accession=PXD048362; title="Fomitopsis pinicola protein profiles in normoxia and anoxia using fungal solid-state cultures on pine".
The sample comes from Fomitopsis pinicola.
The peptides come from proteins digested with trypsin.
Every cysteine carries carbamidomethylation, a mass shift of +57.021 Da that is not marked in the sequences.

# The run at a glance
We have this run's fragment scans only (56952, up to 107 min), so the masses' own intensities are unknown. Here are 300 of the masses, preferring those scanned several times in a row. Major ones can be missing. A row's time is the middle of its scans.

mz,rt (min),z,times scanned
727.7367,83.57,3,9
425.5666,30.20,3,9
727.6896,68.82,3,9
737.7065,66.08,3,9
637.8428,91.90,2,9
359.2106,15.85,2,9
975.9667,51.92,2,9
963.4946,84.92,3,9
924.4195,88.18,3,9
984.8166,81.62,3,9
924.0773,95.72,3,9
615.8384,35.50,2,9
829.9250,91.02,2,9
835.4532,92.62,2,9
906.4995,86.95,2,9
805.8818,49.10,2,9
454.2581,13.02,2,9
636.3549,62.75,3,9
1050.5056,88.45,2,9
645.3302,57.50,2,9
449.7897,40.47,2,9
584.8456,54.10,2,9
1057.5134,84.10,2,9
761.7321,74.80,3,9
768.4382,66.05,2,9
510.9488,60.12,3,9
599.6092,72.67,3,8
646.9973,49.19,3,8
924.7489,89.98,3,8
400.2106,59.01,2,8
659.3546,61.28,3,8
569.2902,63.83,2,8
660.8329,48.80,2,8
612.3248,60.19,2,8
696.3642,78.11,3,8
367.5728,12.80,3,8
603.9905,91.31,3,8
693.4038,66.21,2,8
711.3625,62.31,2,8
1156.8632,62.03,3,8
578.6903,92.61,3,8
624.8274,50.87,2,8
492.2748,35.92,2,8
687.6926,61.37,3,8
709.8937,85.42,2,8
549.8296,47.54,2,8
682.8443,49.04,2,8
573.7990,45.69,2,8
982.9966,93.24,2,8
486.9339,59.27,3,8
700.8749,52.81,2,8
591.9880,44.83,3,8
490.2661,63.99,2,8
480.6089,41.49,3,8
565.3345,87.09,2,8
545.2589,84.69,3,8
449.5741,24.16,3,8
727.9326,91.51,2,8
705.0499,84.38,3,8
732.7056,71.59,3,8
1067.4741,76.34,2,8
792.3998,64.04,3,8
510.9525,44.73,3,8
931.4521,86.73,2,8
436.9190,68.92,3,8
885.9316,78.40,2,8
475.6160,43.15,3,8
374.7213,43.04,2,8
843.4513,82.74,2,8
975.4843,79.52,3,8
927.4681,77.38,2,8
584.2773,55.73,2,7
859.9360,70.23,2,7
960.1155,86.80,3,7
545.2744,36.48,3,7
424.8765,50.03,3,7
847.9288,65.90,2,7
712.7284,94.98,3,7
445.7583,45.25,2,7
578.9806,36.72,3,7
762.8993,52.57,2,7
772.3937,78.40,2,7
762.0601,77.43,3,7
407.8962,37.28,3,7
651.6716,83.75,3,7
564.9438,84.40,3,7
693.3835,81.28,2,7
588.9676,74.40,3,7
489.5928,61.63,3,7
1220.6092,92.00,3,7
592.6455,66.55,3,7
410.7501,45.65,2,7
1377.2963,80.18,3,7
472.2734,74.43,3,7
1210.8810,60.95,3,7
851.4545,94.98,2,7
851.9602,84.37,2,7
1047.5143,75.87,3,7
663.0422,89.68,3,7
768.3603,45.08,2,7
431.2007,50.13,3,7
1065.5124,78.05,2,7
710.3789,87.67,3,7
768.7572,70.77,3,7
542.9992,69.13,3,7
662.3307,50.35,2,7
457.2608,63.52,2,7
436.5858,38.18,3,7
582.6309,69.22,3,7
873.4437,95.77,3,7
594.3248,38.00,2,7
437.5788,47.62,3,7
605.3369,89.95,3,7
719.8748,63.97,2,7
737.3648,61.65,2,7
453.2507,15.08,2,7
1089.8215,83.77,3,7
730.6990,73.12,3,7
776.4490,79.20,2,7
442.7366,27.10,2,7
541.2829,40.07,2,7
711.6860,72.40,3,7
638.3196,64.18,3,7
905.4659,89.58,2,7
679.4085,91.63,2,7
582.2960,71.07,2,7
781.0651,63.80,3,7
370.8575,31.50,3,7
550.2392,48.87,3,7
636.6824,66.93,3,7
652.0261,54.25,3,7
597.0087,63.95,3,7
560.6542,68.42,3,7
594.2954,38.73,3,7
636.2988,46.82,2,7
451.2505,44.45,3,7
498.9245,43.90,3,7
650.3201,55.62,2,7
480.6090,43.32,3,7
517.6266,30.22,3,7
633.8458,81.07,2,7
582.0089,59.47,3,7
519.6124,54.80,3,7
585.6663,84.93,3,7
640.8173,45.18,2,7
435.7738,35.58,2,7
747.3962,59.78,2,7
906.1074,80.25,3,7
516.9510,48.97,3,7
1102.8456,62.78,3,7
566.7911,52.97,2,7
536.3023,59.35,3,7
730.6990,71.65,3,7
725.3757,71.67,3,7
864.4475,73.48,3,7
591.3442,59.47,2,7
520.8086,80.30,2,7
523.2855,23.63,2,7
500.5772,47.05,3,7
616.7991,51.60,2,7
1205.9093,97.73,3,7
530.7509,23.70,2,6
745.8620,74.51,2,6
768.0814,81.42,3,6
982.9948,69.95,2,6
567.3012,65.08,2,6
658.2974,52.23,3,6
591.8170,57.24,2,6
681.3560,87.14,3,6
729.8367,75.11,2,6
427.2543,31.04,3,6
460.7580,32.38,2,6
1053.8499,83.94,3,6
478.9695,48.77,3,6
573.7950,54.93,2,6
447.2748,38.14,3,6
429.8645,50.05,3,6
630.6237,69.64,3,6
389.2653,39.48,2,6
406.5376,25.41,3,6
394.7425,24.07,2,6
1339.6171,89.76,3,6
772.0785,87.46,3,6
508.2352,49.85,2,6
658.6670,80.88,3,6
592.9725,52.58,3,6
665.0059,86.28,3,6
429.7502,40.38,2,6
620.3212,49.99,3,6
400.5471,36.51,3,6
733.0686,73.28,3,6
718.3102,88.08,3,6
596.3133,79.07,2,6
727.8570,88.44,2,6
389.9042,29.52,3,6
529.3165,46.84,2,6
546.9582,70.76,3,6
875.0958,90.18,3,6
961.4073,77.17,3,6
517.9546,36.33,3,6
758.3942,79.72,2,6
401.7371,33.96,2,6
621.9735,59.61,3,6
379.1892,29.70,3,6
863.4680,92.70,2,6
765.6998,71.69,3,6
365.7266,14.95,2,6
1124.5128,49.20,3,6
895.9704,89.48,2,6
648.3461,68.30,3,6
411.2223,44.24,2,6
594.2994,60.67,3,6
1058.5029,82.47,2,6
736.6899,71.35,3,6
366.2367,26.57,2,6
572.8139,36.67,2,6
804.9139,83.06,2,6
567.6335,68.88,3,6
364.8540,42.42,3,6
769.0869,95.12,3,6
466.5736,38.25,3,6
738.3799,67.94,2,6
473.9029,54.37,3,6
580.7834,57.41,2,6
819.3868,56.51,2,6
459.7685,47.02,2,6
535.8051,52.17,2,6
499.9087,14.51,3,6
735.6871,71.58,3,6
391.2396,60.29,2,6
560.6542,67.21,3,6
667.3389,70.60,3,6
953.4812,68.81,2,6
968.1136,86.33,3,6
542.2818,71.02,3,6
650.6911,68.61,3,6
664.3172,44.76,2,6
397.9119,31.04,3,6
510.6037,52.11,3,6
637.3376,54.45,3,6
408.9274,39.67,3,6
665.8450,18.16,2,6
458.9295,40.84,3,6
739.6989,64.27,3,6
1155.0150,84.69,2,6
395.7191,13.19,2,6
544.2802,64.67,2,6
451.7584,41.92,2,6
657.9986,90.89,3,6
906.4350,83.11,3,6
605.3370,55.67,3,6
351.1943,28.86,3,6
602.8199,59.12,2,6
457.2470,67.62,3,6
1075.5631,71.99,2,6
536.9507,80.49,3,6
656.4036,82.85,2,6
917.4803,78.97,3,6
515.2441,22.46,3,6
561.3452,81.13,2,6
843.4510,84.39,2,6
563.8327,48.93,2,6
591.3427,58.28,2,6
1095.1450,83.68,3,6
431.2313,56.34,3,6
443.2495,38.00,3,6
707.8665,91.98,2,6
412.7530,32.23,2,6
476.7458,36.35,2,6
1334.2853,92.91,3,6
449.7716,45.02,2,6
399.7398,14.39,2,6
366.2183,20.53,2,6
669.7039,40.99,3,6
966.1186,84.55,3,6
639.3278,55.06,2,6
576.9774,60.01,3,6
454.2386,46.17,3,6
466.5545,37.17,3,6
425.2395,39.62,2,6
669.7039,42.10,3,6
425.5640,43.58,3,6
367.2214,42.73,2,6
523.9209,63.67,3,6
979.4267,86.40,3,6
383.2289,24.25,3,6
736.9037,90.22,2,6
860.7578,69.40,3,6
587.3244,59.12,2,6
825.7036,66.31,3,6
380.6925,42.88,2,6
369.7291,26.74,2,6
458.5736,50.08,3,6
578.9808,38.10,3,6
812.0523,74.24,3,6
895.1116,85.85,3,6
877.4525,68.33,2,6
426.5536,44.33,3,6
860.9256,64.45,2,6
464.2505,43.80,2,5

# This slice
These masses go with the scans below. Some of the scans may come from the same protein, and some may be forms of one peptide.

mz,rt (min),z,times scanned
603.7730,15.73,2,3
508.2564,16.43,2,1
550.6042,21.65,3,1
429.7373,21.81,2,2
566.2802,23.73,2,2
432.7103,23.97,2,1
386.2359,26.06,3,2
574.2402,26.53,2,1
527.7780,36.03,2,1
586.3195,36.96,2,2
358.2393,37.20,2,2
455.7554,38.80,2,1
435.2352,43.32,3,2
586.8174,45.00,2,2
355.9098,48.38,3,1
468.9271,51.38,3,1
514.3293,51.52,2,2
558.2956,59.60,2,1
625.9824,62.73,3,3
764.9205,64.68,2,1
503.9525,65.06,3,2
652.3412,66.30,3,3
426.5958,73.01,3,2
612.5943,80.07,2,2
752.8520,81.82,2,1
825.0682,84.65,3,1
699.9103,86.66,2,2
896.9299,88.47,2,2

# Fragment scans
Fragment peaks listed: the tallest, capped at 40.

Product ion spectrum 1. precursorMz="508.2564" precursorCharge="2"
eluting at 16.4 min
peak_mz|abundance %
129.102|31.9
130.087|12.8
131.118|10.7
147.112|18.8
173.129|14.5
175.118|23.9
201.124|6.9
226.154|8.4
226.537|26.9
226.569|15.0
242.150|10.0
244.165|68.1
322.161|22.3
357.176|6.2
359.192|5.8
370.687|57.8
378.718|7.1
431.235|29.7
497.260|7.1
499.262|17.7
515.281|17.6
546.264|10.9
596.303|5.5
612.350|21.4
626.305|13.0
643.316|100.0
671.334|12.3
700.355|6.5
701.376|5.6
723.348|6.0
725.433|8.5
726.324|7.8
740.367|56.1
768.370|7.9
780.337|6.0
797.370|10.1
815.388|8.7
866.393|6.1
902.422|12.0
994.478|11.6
Proposed sequence: LSDNAGVDPK, probability 0.99
Identified fragments: y1-H2O at 129.102; y1-NH3 at 130.087; y1 at 147.112; a2 at 173.129; b2 at 201.124; y2-H2O at 226.154; y2 at 244.165; y3 at 359.192; y5 at 515.281; y7 at 700.355; y8-H2O at 797.370; y8 at 815.388; y9 at 902.422
Likely also present: GGRVEIIANDQGHR/3 at m/z 507.93, with y1 at 175.118; y4 at 497.260; b5 at 499.262; b6 at 612.350; b7 at 725.433; y6 at 726.324

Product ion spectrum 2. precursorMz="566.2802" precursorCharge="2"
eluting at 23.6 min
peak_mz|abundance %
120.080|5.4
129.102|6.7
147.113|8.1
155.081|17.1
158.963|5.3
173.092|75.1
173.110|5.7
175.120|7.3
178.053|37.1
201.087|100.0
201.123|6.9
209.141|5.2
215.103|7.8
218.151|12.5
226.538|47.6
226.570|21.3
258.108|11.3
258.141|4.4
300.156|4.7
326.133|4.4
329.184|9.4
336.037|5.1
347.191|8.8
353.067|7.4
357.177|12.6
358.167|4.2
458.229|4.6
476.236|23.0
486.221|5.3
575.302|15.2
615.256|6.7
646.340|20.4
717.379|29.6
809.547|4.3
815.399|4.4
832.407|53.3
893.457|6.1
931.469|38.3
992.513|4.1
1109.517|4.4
Proposed sequence: AEVDAAVEEAK, probability 0.99
Identified fragments: y1-H2O at 129.102; y1 at 147.113; a2 at 173.092; b2 at 201.087; y2-NH3 at 201.123; internal VD at 215.103; y2 at 218.151; internal DAA at 258.108; b3 at 300.156; y3-H2O at 329.184; y3 at 347.191; internal VDAA at 357.177; y4-H2O at 458.229; y4 at 476.236; b5 at 486.221; y5 at 575.302; y6 at 646.340; y7 at 717.379; y8 at 832.407; y9 at 931.469

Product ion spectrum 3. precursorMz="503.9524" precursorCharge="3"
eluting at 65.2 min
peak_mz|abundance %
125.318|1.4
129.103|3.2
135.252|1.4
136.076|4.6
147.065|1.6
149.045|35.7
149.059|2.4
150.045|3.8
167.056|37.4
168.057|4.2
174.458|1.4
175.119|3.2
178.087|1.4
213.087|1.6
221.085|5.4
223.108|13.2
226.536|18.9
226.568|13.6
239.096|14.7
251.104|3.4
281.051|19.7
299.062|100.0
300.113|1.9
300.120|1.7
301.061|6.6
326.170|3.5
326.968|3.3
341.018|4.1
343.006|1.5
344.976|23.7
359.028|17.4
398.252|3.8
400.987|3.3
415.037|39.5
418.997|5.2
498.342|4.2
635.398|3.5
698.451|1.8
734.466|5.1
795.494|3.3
Proposed sequence: SYSPDLIVHPILR, probability 0.90
Identified fragments: imm(Y) at 136.076; y1 at 175.119; a2 at 223.108; b2 at 251.104; y4 at 498.342; y5 at 635.398; y6 at 734.466

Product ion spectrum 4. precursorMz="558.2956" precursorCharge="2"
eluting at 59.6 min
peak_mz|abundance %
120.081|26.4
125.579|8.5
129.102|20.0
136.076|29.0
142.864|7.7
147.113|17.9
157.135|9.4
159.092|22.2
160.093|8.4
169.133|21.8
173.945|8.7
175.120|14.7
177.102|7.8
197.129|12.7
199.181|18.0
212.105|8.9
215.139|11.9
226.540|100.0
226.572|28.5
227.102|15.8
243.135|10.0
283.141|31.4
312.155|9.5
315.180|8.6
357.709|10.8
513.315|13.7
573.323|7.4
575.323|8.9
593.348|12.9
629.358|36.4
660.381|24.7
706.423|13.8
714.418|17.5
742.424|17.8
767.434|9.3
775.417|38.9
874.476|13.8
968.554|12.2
Proposed sequence: SGPVDFGPLAR, probability 0.95
Identified fragments: imm(F) at 120.081; y1 at 175.120; y5 at 513.315; y6 at 660.381; y7 at 775.417; y8 at 874.476

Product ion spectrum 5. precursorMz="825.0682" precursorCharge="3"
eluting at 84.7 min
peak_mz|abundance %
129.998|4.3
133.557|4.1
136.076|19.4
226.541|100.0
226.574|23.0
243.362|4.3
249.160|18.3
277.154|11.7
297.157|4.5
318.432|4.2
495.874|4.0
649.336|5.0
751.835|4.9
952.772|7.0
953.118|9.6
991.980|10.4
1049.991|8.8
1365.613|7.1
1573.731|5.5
Proposed sequence: LYVDPAQLAHAENDTWANAFAR, probability 0.90
Identified fragments: imm(Y) at 136.076; a2 at 249.160; b2 at 277.154; internal PAQ at 297.157; y6 at 649.336; y13(2+) at 751.835; y18(2+) at 991.980; y12 at 1365.613; y14 at 1573.731

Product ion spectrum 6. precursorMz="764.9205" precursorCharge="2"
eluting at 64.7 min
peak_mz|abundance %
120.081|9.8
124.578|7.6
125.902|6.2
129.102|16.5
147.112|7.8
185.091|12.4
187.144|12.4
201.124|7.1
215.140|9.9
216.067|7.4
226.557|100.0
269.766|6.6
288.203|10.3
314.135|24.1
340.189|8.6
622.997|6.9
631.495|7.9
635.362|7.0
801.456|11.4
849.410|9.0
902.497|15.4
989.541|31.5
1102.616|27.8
Proposed sequence: SPELLSTGNLGTIAR, probability 0.90
Identified fragments: b2 at 185.091; b3 at 314.135; y8 at 801.456; y9 at 902.497; y10 at 989.541; y11 at 1102.616

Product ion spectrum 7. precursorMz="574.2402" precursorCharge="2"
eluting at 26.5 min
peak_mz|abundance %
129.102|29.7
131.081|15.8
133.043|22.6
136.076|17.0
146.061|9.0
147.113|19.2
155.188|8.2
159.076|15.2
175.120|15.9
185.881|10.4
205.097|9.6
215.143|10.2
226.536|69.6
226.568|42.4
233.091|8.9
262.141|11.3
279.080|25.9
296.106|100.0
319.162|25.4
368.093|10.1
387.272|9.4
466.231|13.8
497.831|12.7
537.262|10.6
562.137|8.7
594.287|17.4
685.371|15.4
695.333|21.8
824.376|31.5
Proposed sequence: CYETGAFGDK, probability 0.99
Identified fragments: y1-H2O at 129.102; internal TG-CO at 131.081; a1 at 133.043; imm(Y) at 136.076; y1 at 147.113; internal TG at 159.076; internal FG at 205.097; y2 at 262.141; a2 at 296.106; y3 at 319.162; y4 at 466.231; y5 at 537.262; y6 at 594.287; y7 at 695.333; y8 at 824.376

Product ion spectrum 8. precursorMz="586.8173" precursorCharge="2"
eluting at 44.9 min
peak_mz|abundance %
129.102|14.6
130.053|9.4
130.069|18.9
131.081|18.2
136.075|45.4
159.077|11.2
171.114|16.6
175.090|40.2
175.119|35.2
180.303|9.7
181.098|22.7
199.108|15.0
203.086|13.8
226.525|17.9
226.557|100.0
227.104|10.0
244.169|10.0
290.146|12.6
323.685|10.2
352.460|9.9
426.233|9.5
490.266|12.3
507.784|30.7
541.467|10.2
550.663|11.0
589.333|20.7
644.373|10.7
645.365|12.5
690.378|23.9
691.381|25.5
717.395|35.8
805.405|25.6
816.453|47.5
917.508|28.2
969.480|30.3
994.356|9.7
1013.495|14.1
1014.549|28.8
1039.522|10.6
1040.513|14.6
Proposed sequence: SAPTVQSLVDR, probability 0.99
Identified fragments: a2 at 131.081; b2 at 159.077; y1 at 175.119; y2 at 290.146; internal PTVQ at 426.233; y9(2+) at 507.784; y5 at 589.333; y6 at 717.395; y7 at 816.453; y8 at 917.508; y9 at 1014.549

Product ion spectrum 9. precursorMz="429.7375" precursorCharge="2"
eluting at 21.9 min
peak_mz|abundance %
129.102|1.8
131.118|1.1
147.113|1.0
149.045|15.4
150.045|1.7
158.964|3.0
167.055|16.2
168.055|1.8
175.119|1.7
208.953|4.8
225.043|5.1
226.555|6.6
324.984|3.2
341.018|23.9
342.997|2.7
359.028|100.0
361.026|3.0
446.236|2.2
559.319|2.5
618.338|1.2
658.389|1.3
Proposed sequence: EAVLEAAR, probability 0.90
Identified fragments: y1 at 175.119; y4 at 446.236; y5 at 559.319; y6 at 658.389

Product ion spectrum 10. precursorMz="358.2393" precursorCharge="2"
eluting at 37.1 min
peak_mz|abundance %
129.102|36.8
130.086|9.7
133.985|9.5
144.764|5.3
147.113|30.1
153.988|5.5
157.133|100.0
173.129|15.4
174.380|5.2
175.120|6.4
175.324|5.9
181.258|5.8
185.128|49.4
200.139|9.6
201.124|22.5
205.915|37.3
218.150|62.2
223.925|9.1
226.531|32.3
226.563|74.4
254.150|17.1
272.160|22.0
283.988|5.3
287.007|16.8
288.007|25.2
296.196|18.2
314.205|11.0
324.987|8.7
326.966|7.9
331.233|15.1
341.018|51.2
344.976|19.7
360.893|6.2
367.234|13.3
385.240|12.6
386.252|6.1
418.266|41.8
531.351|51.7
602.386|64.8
Proposed sequence: LALSIAK, probability 0.95
Identified fragments: y1-H2O at 129.102; y1-NH3 at 130.086; y1 at 147.113; a2 at 157.133; b2 at 185.128; y2-H2O at 200.139; y2-NH3 at 201.124; y2 at 218.150; internal ALS-H2O at 254.150; internal ALS at 272.160; y3-NH3 at 314.205; y3 at 331.233; b4-H2O at 367.234; b4 at 385.240; y4 at 418.266; y5 at 531.351; y6 at 602.386

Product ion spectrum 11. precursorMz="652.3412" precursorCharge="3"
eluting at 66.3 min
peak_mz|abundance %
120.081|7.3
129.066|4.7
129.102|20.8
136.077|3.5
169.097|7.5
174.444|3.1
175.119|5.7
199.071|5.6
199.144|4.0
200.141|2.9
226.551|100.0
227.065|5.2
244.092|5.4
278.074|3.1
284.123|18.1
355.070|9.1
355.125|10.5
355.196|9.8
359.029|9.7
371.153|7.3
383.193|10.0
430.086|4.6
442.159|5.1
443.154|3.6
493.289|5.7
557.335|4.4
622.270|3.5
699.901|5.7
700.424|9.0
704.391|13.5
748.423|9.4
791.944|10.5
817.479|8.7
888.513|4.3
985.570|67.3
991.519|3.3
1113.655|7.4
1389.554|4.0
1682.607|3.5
Proposed sequence: EDQSPADVKPALSSLLER, probability 0.99
Identified fragments: y1 at 175.119; b2-H2O at 227.065; internal PAD at 284.123; b3-H2O at 355.125; internal SPAD at 371.153; internal PADV at 383.193; b4-H2O at 442.159; y9(2+) at 493.289; y10(2+) at 557.335; y13(2+) at 699.901; y6 at 704.391; y14(2+) at 748.423; y15(2+) at 791.944; y7 at 817.479; y8 at 888.513; y9 at 985.570; y10 at 1113.655

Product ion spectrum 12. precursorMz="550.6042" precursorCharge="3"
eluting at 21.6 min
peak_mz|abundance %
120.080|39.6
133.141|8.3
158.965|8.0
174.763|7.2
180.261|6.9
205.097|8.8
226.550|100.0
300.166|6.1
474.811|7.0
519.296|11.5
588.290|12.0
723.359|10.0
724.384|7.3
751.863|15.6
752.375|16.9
Proposed sequence: FGGGGVAGASETNVDRR, probability 0.60 / another sequence or form, probability 0.40
Identified fragments: imm(F) at 120.080; b2 at 205.097; y11(2+) at 588.290; y15(2+) at 723.359; y16(2+) at 751.863

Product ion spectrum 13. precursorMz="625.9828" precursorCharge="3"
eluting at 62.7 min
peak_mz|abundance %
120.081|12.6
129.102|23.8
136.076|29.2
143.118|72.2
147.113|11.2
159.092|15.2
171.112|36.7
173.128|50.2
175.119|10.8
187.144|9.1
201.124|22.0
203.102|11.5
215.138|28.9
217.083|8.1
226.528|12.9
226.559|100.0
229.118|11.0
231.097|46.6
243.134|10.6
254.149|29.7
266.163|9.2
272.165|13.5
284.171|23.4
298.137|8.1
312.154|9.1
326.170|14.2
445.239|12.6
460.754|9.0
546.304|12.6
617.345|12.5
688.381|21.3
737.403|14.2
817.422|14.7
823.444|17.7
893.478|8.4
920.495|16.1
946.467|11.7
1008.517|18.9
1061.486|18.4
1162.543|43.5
Proposed sequence: GLTVTEITDEEAAYVHK, probability 0.99
Identified fragments: y1-H2O at 129.102; imm(Y) at 136.076; a2 at 143.118; y1 at 147.113; b2 at 171.112; internal TV-CO at 173.128; internal LT-CO at 187.144; internal TV at 201.124; internal TE-CO at 203.102; internal LT at 215.138; internal TD at 217.083; internal TE at 231.097; internal EI at 243.134; b3-H2O at 254.149; y2-H2O at 266.163; b3 at 272.165; y2 at 284.171; y4 at 546.304; y5 at 617.345; y6 at 688.381; y7 at 817.422; y8 at 946.467; y9 at 1061.486; y10 at 1162.543

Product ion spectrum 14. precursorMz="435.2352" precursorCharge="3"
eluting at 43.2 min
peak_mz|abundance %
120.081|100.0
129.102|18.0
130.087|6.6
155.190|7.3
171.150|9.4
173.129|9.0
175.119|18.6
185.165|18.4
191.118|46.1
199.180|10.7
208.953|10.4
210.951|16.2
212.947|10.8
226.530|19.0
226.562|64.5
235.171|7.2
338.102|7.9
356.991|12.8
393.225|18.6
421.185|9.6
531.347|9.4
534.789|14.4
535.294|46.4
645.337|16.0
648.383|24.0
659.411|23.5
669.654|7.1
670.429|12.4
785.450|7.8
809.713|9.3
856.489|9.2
Proposed sequence: AFQTAHLAAAFR, probability 0.99
Identified fragments: imm(F) at 120.081; y1 at 175.119; a2 at 191.118; y3 at 393.225; y10-NH3(2+) at 534.789; y5 at 535.294; y6 at 648.383; y7 at 785.450; y8 at 856.489

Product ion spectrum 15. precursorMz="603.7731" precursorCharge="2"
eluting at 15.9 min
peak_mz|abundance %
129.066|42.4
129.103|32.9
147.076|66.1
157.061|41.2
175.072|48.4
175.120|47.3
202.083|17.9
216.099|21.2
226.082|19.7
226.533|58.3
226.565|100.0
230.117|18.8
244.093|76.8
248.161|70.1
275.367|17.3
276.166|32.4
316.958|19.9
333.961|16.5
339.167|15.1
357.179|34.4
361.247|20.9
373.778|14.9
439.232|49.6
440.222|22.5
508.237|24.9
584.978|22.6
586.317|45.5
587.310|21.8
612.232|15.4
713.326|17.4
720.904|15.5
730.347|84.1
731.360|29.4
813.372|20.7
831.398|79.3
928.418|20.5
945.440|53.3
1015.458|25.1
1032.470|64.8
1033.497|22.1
Proposed sequence: SSSNTQYYTR, probability 0.99
Identified fragments: a2 at 147.076; b2-H2O at 157.061; b2 at 175.072; y1 at 175.120; internal SN at 202.083; internal NT at 216.099; b3-H2O at 244.093; y2 at 276.166; y3 at 439.232; y5-NH3 at 713.326; y5 at 730.347; y6 at 831.398; y7-NH3 at 928.418; y7 at 945.440; y8-NH3 at 1015.458; y8 at 1032.470

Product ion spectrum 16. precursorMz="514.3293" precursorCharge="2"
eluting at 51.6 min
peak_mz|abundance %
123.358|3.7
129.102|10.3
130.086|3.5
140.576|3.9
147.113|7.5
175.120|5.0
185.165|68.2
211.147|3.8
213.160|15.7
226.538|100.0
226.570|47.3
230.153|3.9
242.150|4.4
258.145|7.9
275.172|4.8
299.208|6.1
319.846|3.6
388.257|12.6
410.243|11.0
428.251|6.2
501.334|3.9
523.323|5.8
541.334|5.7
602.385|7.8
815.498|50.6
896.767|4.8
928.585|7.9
Proposed sequence: VLGGVTILQK, probability 0.99
Identified fragments: y1-H2O at 129.102; y1-NH3 at 130.086; y1 at 147.113; a2 at 185.165; b2 at 213.160; internal LQ at 242.150; y2-NH3 at 258.145; y2 at 275.172; y3 at 388.257; y5 at 602.385; y8 at 815.498; y9 at 928.585

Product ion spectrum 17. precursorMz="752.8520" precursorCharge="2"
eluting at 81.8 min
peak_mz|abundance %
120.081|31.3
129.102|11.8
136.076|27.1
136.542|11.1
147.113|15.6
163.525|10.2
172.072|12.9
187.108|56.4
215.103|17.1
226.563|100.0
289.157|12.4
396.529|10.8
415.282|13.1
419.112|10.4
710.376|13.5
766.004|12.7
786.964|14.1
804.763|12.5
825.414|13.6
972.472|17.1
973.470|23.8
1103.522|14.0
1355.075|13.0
Proposed sequence: DVNGFFDSEALYK, probability 0.90
Identified fragments: imm(F) at 120.081; y1-H2O at 129.102; imm(Y) at 136.076; y1 at 147.113; internal NG at 172.072; a2 at 187.108; b2 at 215.103; y6 at 710.376; y7 at 825.414; y8 at 972.472

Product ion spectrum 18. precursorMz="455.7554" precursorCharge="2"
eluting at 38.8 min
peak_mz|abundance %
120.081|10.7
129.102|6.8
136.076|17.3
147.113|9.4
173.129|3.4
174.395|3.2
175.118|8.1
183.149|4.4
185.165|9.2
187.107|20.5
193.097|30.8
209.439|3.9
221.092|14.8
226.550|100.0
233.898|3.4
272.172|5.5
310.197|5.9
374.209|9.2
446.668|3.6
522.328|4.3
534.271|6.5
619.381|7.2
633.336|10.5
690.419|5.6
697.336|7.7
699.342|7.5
Proposed sequence: GYAPLYVK, probability 0.98
Identified fragments: y1-H2O at 129.102; imm(Y) at 136.076; y1 at 147.113; a2 at 193.097; b2 at 221.092; y5(2+) at 310.197; internal PLY at 374.209; y4 at 522.328; y5 at 619.381; y6 at 690.419

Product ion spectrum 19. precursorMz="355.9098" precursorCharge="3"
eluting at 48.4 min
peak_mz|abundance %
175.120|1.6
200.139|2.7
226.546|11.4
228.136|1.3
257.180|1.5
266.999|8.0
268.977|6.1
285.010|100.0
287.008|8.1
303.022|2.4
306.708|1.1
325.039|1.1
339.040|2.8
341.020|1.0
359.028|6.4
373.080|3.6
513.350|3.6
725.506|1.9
Proposed sequence: LNILVPIKR, probability 0.90
Identified fragments: y1 at 175.120; a2 at 200.139; b2 at 228.136; y4(2+) at 257.180; y4 at 513.350; y6 at 725.506

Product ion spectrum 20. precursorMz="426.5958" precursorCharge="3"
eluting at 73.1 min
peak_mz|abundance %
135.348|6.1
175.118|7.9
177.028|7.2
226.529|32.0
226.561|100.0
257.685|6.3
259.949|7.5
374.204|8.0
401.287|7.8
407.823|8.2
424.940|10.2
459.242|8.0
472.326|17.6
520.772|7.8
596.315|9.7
Proposed sequence: TPHFIPLALLR, probability 0.90
Identified fragments: y1 at 175.118; y3 at 401.287; y4 at 472.326; b5 at 596.315

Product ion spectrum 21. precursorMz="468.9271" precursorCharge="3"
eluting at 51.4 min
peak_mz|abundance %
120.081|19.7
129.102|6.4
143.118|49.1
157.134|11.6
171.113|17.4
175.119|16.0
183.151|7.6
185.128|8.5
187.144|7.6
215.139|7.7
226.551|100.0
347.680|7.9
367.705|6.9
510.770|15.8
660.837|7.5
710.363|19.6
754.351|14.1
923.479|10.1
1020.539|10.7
Proposed sequence: AVLTPNVMEFKR, probability 0.90
Identified fragments: imm(F) at 120.081; a2 at 143.118; b2 at 171.113; y1 at 175.119; internal LT-CO at 187.144; internal LT at 215.139; y8(2+) at 510.770; y5 at 710.363; y7 at 923.479; y8 at 1020.539

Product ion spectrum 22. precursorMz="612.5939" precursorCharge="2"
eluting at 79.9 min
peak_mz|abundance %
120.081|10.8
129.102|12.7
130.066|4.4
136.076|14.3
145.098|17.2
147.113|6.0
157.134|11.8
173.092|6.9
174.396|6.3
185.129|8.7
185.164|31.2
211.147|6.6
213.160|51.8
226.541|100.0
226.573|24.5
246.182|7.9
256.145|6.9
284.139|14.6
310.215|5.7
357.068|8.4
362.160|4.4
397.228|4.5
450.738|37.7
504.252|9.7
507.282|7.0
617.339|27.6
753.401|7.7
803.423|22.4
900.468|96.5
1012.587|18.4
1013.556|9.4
Proposed sequence: no reliable match

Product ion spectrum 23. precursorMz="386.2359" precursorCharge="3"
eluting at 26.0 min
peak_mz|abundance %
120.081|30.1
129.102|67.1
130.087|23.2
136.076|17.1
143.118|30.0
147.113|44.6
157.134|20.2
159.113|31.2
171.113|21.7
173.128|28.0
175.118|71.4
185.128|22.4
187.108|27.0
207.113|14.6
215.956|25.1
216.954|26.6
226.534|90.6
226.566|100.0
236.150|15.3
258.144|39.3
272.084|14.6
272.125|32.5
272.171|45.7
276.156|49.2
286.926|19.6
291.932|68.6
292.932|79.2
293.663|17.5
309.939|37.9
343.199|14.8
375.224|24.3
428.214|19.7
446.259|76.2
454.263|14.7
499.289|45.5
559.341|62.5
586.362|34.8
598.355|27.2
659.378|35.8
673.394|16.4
Proposed sequence: VKDGVVLAVEK, probability 0.99
Identified fragments: y1-H2O at 129.102; y1-NH3 at 130.087; y1 at 147.113; y2-H2O at 258.144; internal DGV at 272.125; y8(3+) at 272.171; y2 at 276.156; b3 at 343.199; y3 at 375.224; y4 at 446.259; b5 at 499.289; y5 at 559.341; b6 at 598.355

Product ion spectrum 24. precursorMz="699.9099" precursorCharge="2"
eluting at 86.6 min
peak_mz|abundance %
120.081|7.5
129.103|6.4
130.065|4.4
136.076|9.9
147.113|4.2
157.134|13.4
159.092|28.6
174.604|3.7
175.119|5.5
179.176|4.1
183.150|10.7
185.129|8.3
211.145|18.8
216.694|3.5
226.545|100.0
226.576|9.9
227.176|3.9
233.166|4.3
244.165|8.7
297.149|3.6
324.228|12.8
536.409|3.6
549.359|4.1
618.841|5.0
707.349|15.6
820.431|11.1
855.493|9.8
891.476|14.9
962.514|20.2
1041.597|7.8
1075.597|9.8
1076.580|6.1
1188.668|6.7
Proposed sequence: IPLLAAIGGSMVTR, probability 0.99
Identified fragments: y1 at 175.119; a2 at 183.150; b2 at 211.145; b3 at 324.228; y7 at 707.349; y8 at 820.431; y9 at 891.476; y10 at 962.514; y11 at 1075.597; y12 at 1188.668

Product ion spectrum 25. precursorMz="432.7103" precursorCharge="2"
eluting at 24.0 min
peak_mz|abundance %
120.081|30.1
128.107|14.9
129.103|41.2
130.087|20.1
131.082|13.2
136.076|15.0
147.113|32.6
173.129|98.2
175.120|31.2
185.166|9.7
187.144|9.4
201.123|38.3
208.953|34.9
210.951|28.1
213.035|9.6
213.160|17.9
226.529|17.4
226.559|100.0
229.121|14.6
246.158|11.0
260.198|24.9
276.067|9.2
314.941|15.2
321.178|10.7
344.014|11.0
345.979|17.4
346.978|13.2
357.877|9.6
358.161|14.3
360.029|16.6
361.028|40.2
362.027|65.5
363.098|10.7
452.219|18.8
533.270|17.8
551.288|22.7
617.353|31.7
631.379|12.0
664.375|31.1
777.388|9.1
Proposed sequence: SCDIELK, probability 0.90
Identified fragments: y1-H2O at 129.103; y1-NH3 at 130.087; y1 at 147.113; y2 at 260.198; b3 at 363.098; y5 at 617.353; y6 at 777.388

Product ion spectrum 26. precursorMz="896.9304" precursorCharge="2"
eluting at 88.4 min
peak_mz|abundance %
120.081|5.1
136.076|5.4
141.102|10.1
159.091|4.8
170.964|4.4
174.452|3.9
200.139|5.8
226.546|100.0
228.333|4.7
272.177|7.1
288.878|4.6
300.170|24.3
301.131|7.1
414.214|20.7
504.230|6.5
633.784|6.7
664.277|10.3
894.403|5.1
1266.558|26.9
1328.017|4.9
Proposed sequence: LWNLPCVFVCENNK, probability 0.90
Identified fragments: imm(F) at 120.081; imm(W) at 159.091; a2 at 272.177; b2 at 300.170; b3 at 414.214; internal PCVF at 504.230; y10(2+) at 633.784; y5 at 664.277; y10 at 1266.558

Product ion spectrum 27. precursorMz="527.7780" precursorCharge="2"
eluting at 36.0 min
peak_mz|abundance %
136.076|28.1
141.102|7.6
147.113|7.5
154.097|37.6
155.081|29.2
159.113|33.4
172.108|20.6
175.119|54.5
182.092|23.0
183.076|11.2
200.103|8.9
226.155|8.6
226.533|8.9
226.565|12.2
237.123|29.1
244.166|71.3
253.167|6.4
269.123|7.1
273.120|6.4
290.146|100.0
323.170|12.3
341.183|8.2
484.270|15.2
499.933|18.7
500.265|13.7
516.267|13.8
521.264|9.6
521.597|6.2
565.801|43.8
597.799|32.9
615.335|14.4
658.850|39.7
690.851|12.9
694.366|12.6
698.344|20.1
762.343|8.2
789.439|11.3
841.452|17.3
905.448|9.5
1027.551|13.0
Proposed sequence: unassigned

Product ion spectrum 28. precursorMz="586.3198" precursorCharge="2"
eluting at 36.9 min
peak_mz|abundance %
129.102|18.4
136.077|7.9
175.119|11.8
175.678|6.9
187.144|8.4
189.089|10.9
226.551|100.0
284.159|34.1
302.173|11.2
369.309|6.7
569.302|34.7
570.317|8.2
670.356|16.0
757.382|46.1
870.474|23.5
Proposed sequence: STLLSTPPEAR, probability 0.99
Identified fragments: y1 at 175.119; b2 at 189.089; b3-H2O at 284.159; b3 at 302.173; y5 at 569.302; y6 at 670.356; y7 at 757.382; y8 at 870.474

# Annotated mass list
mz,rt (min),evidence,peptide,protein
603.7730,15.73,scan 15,SSSNTQYYTR,Pyruvate dehydrogenase E1 component subunit alpha (S8E0E0)
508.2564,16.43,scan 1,LSDNAGVDPK,ATP-dependent (S)-NAD(P)H-hydrate dehydratase (S8FP36)
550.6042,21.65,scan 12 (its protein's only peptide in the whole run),FGGGGVAGASETNVDRR (uncertain),"Matrin-type domain-containing protein (A0A165UL64), if the peptide is right (rests on one peptide)"
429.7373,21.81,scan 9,EAVLEAAR,Proteasome subunit alpha type (S8FND5)
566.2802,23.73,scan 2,AEVDAAVEEAK,Pyruvate dehydrogenase E1 component subunit alpha (S8E0E0)
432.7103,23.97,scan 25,SCDIELK,Class II aldolase/adducin N-terminal domain-containing protein (S8FCY2)
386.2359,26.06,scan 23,VKDGVVLAVEK,Proteasome subunit alpha type (S8FND5)
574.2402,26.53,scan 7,CYETGAFGDK,ATP-dependent (S)-NAD(P)H-hydrate dehydratase (S8FP36)
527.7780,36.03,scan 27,unknown,-
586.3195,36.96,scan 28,STLLSTPPEAR,Isomerase YbhE (S8EC37)
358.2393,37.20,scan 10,LALSIAK,ATP-dependent (S)-NAD(P)H-hydrate dehydratase (S8FP36)
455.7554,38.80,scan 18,GYAPLYVK,AAA+ ATPase domain-containing protein (S8EJV3)
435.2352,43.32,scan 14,AFQTAHLAAAFR,Class II aldolase/adducin N-terminal domain-containing protein (S8FCY2)
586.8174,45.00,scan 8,SAPTVQSLVDR,Proteasome subunit alpha type (S8FND5)
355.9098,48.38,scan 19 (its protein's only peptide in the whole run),LNILVPIKR,Probable electron transfer flavoprotein subunit beta (S8EAK0) (rests on one peptide)
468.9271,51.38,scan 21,AVLTPNVMEFKR,ATP-dependent (S)-NAD(P)H-hydrate dehydratase (S8FP36)
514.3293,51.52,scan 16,VLGGVTILQK,ATP-dependent (S)-NAD(P)H-hydrate dehydratase (S8FP36)
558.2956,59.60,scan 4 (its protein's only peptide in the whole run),SGPVDFGPLAR,Casein kinase II subunit beta (S8DR13) (rests on one peptide)
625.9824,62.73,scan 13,GLTVTEITDEEAAYVHK,Class II aldolase/adducin N-terminal domain-containing protein (S8FCY2)
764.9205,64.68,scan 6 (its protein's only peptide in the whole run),SPELLSTGNLGTIAR,DNA polymerase V (S8ETT1) (rests on one peptide)
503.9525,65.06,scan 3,SYSPDLIVHPILR,ATP-dependent (S)-NAD(P)H-hydrate dehydratase (S8FP36)
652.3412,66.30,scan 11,EDQSPADVKPALSSLLER,ATP-dependent (S)-NAD(P)H-hydrate dehydratase (S8FP36)
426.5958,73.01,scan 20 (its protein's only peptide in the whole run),TPHFIPLALLR,EVE domain-containing protein (S8E835) (rests on one peptide)
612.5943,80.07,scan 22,unknown,-
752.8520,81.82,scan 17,DVNGFFDSEALYK,AAA+ ATPase domain-containing protein (S8EJV3)
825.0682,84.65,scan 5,LYVDPAQLAHAENDTWANAFAR,Proline iminopeptidase (S8EK55)
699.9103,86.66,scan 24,IPLLAAIGGSMVTR,ATP-dependent (S)-NAD(P)H-hydrate dehydratase (S8FP36)
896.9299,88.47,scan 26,LWNLPCVFVCENNK,Pyruvate dehydrogenase E1 component subunit alpha (S8E0E0)

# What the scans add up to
- Scans 1, 3, 7, 10, 11, 16, 21 and 24: 8 peptides of ATP-dependent (S)-NAD(P)H-hydrate dehydratase (FOMPIDRAFT_1143035, S8FP36, Fomitopsis schrenkii). These scans cover residues 72-102, 124-130, 159-180, 193-202, 257-266 and 273-286 of its 332 residues.
- Scans 2, 15 and 26: 3 peptides of Pyruvate dehydrogenase E1 component subunit alpha (FOMPIDRAFT_1032244, S8E0E0, Fomitopsis schrenkii). These scans cover residues 222-235, 245-254 and 353-363 of its 400 residues.
- Scans 8, 9 and 23: 3 peptides of Proteasome subunit alpha type (FOMPIDRAFT_1022685, S8FND5, Fomitopsis schrenkii). These scans cover residues 42-52, 105-115 and 188-195 of its 247 residues.
- Scans 13, 14 and 25: 3 peptides of Class II aldolase/adducin N-terminal domain-containing protein (FOMPIDRAFT_128521, S8FCY2, Fomitopsis schrenkii). These scans cover residues 55-66, 238-244 and 252-268 of its 301 residues.
- Scans 17 and 18: 2 peptides of AAA+ ATPase domain-containing protein (FOMPIDRAFT_1022234, S8EJV3, Fomitopsis schrenkii). These scans cover residues 218-230 and 265-272 of its 532 residues.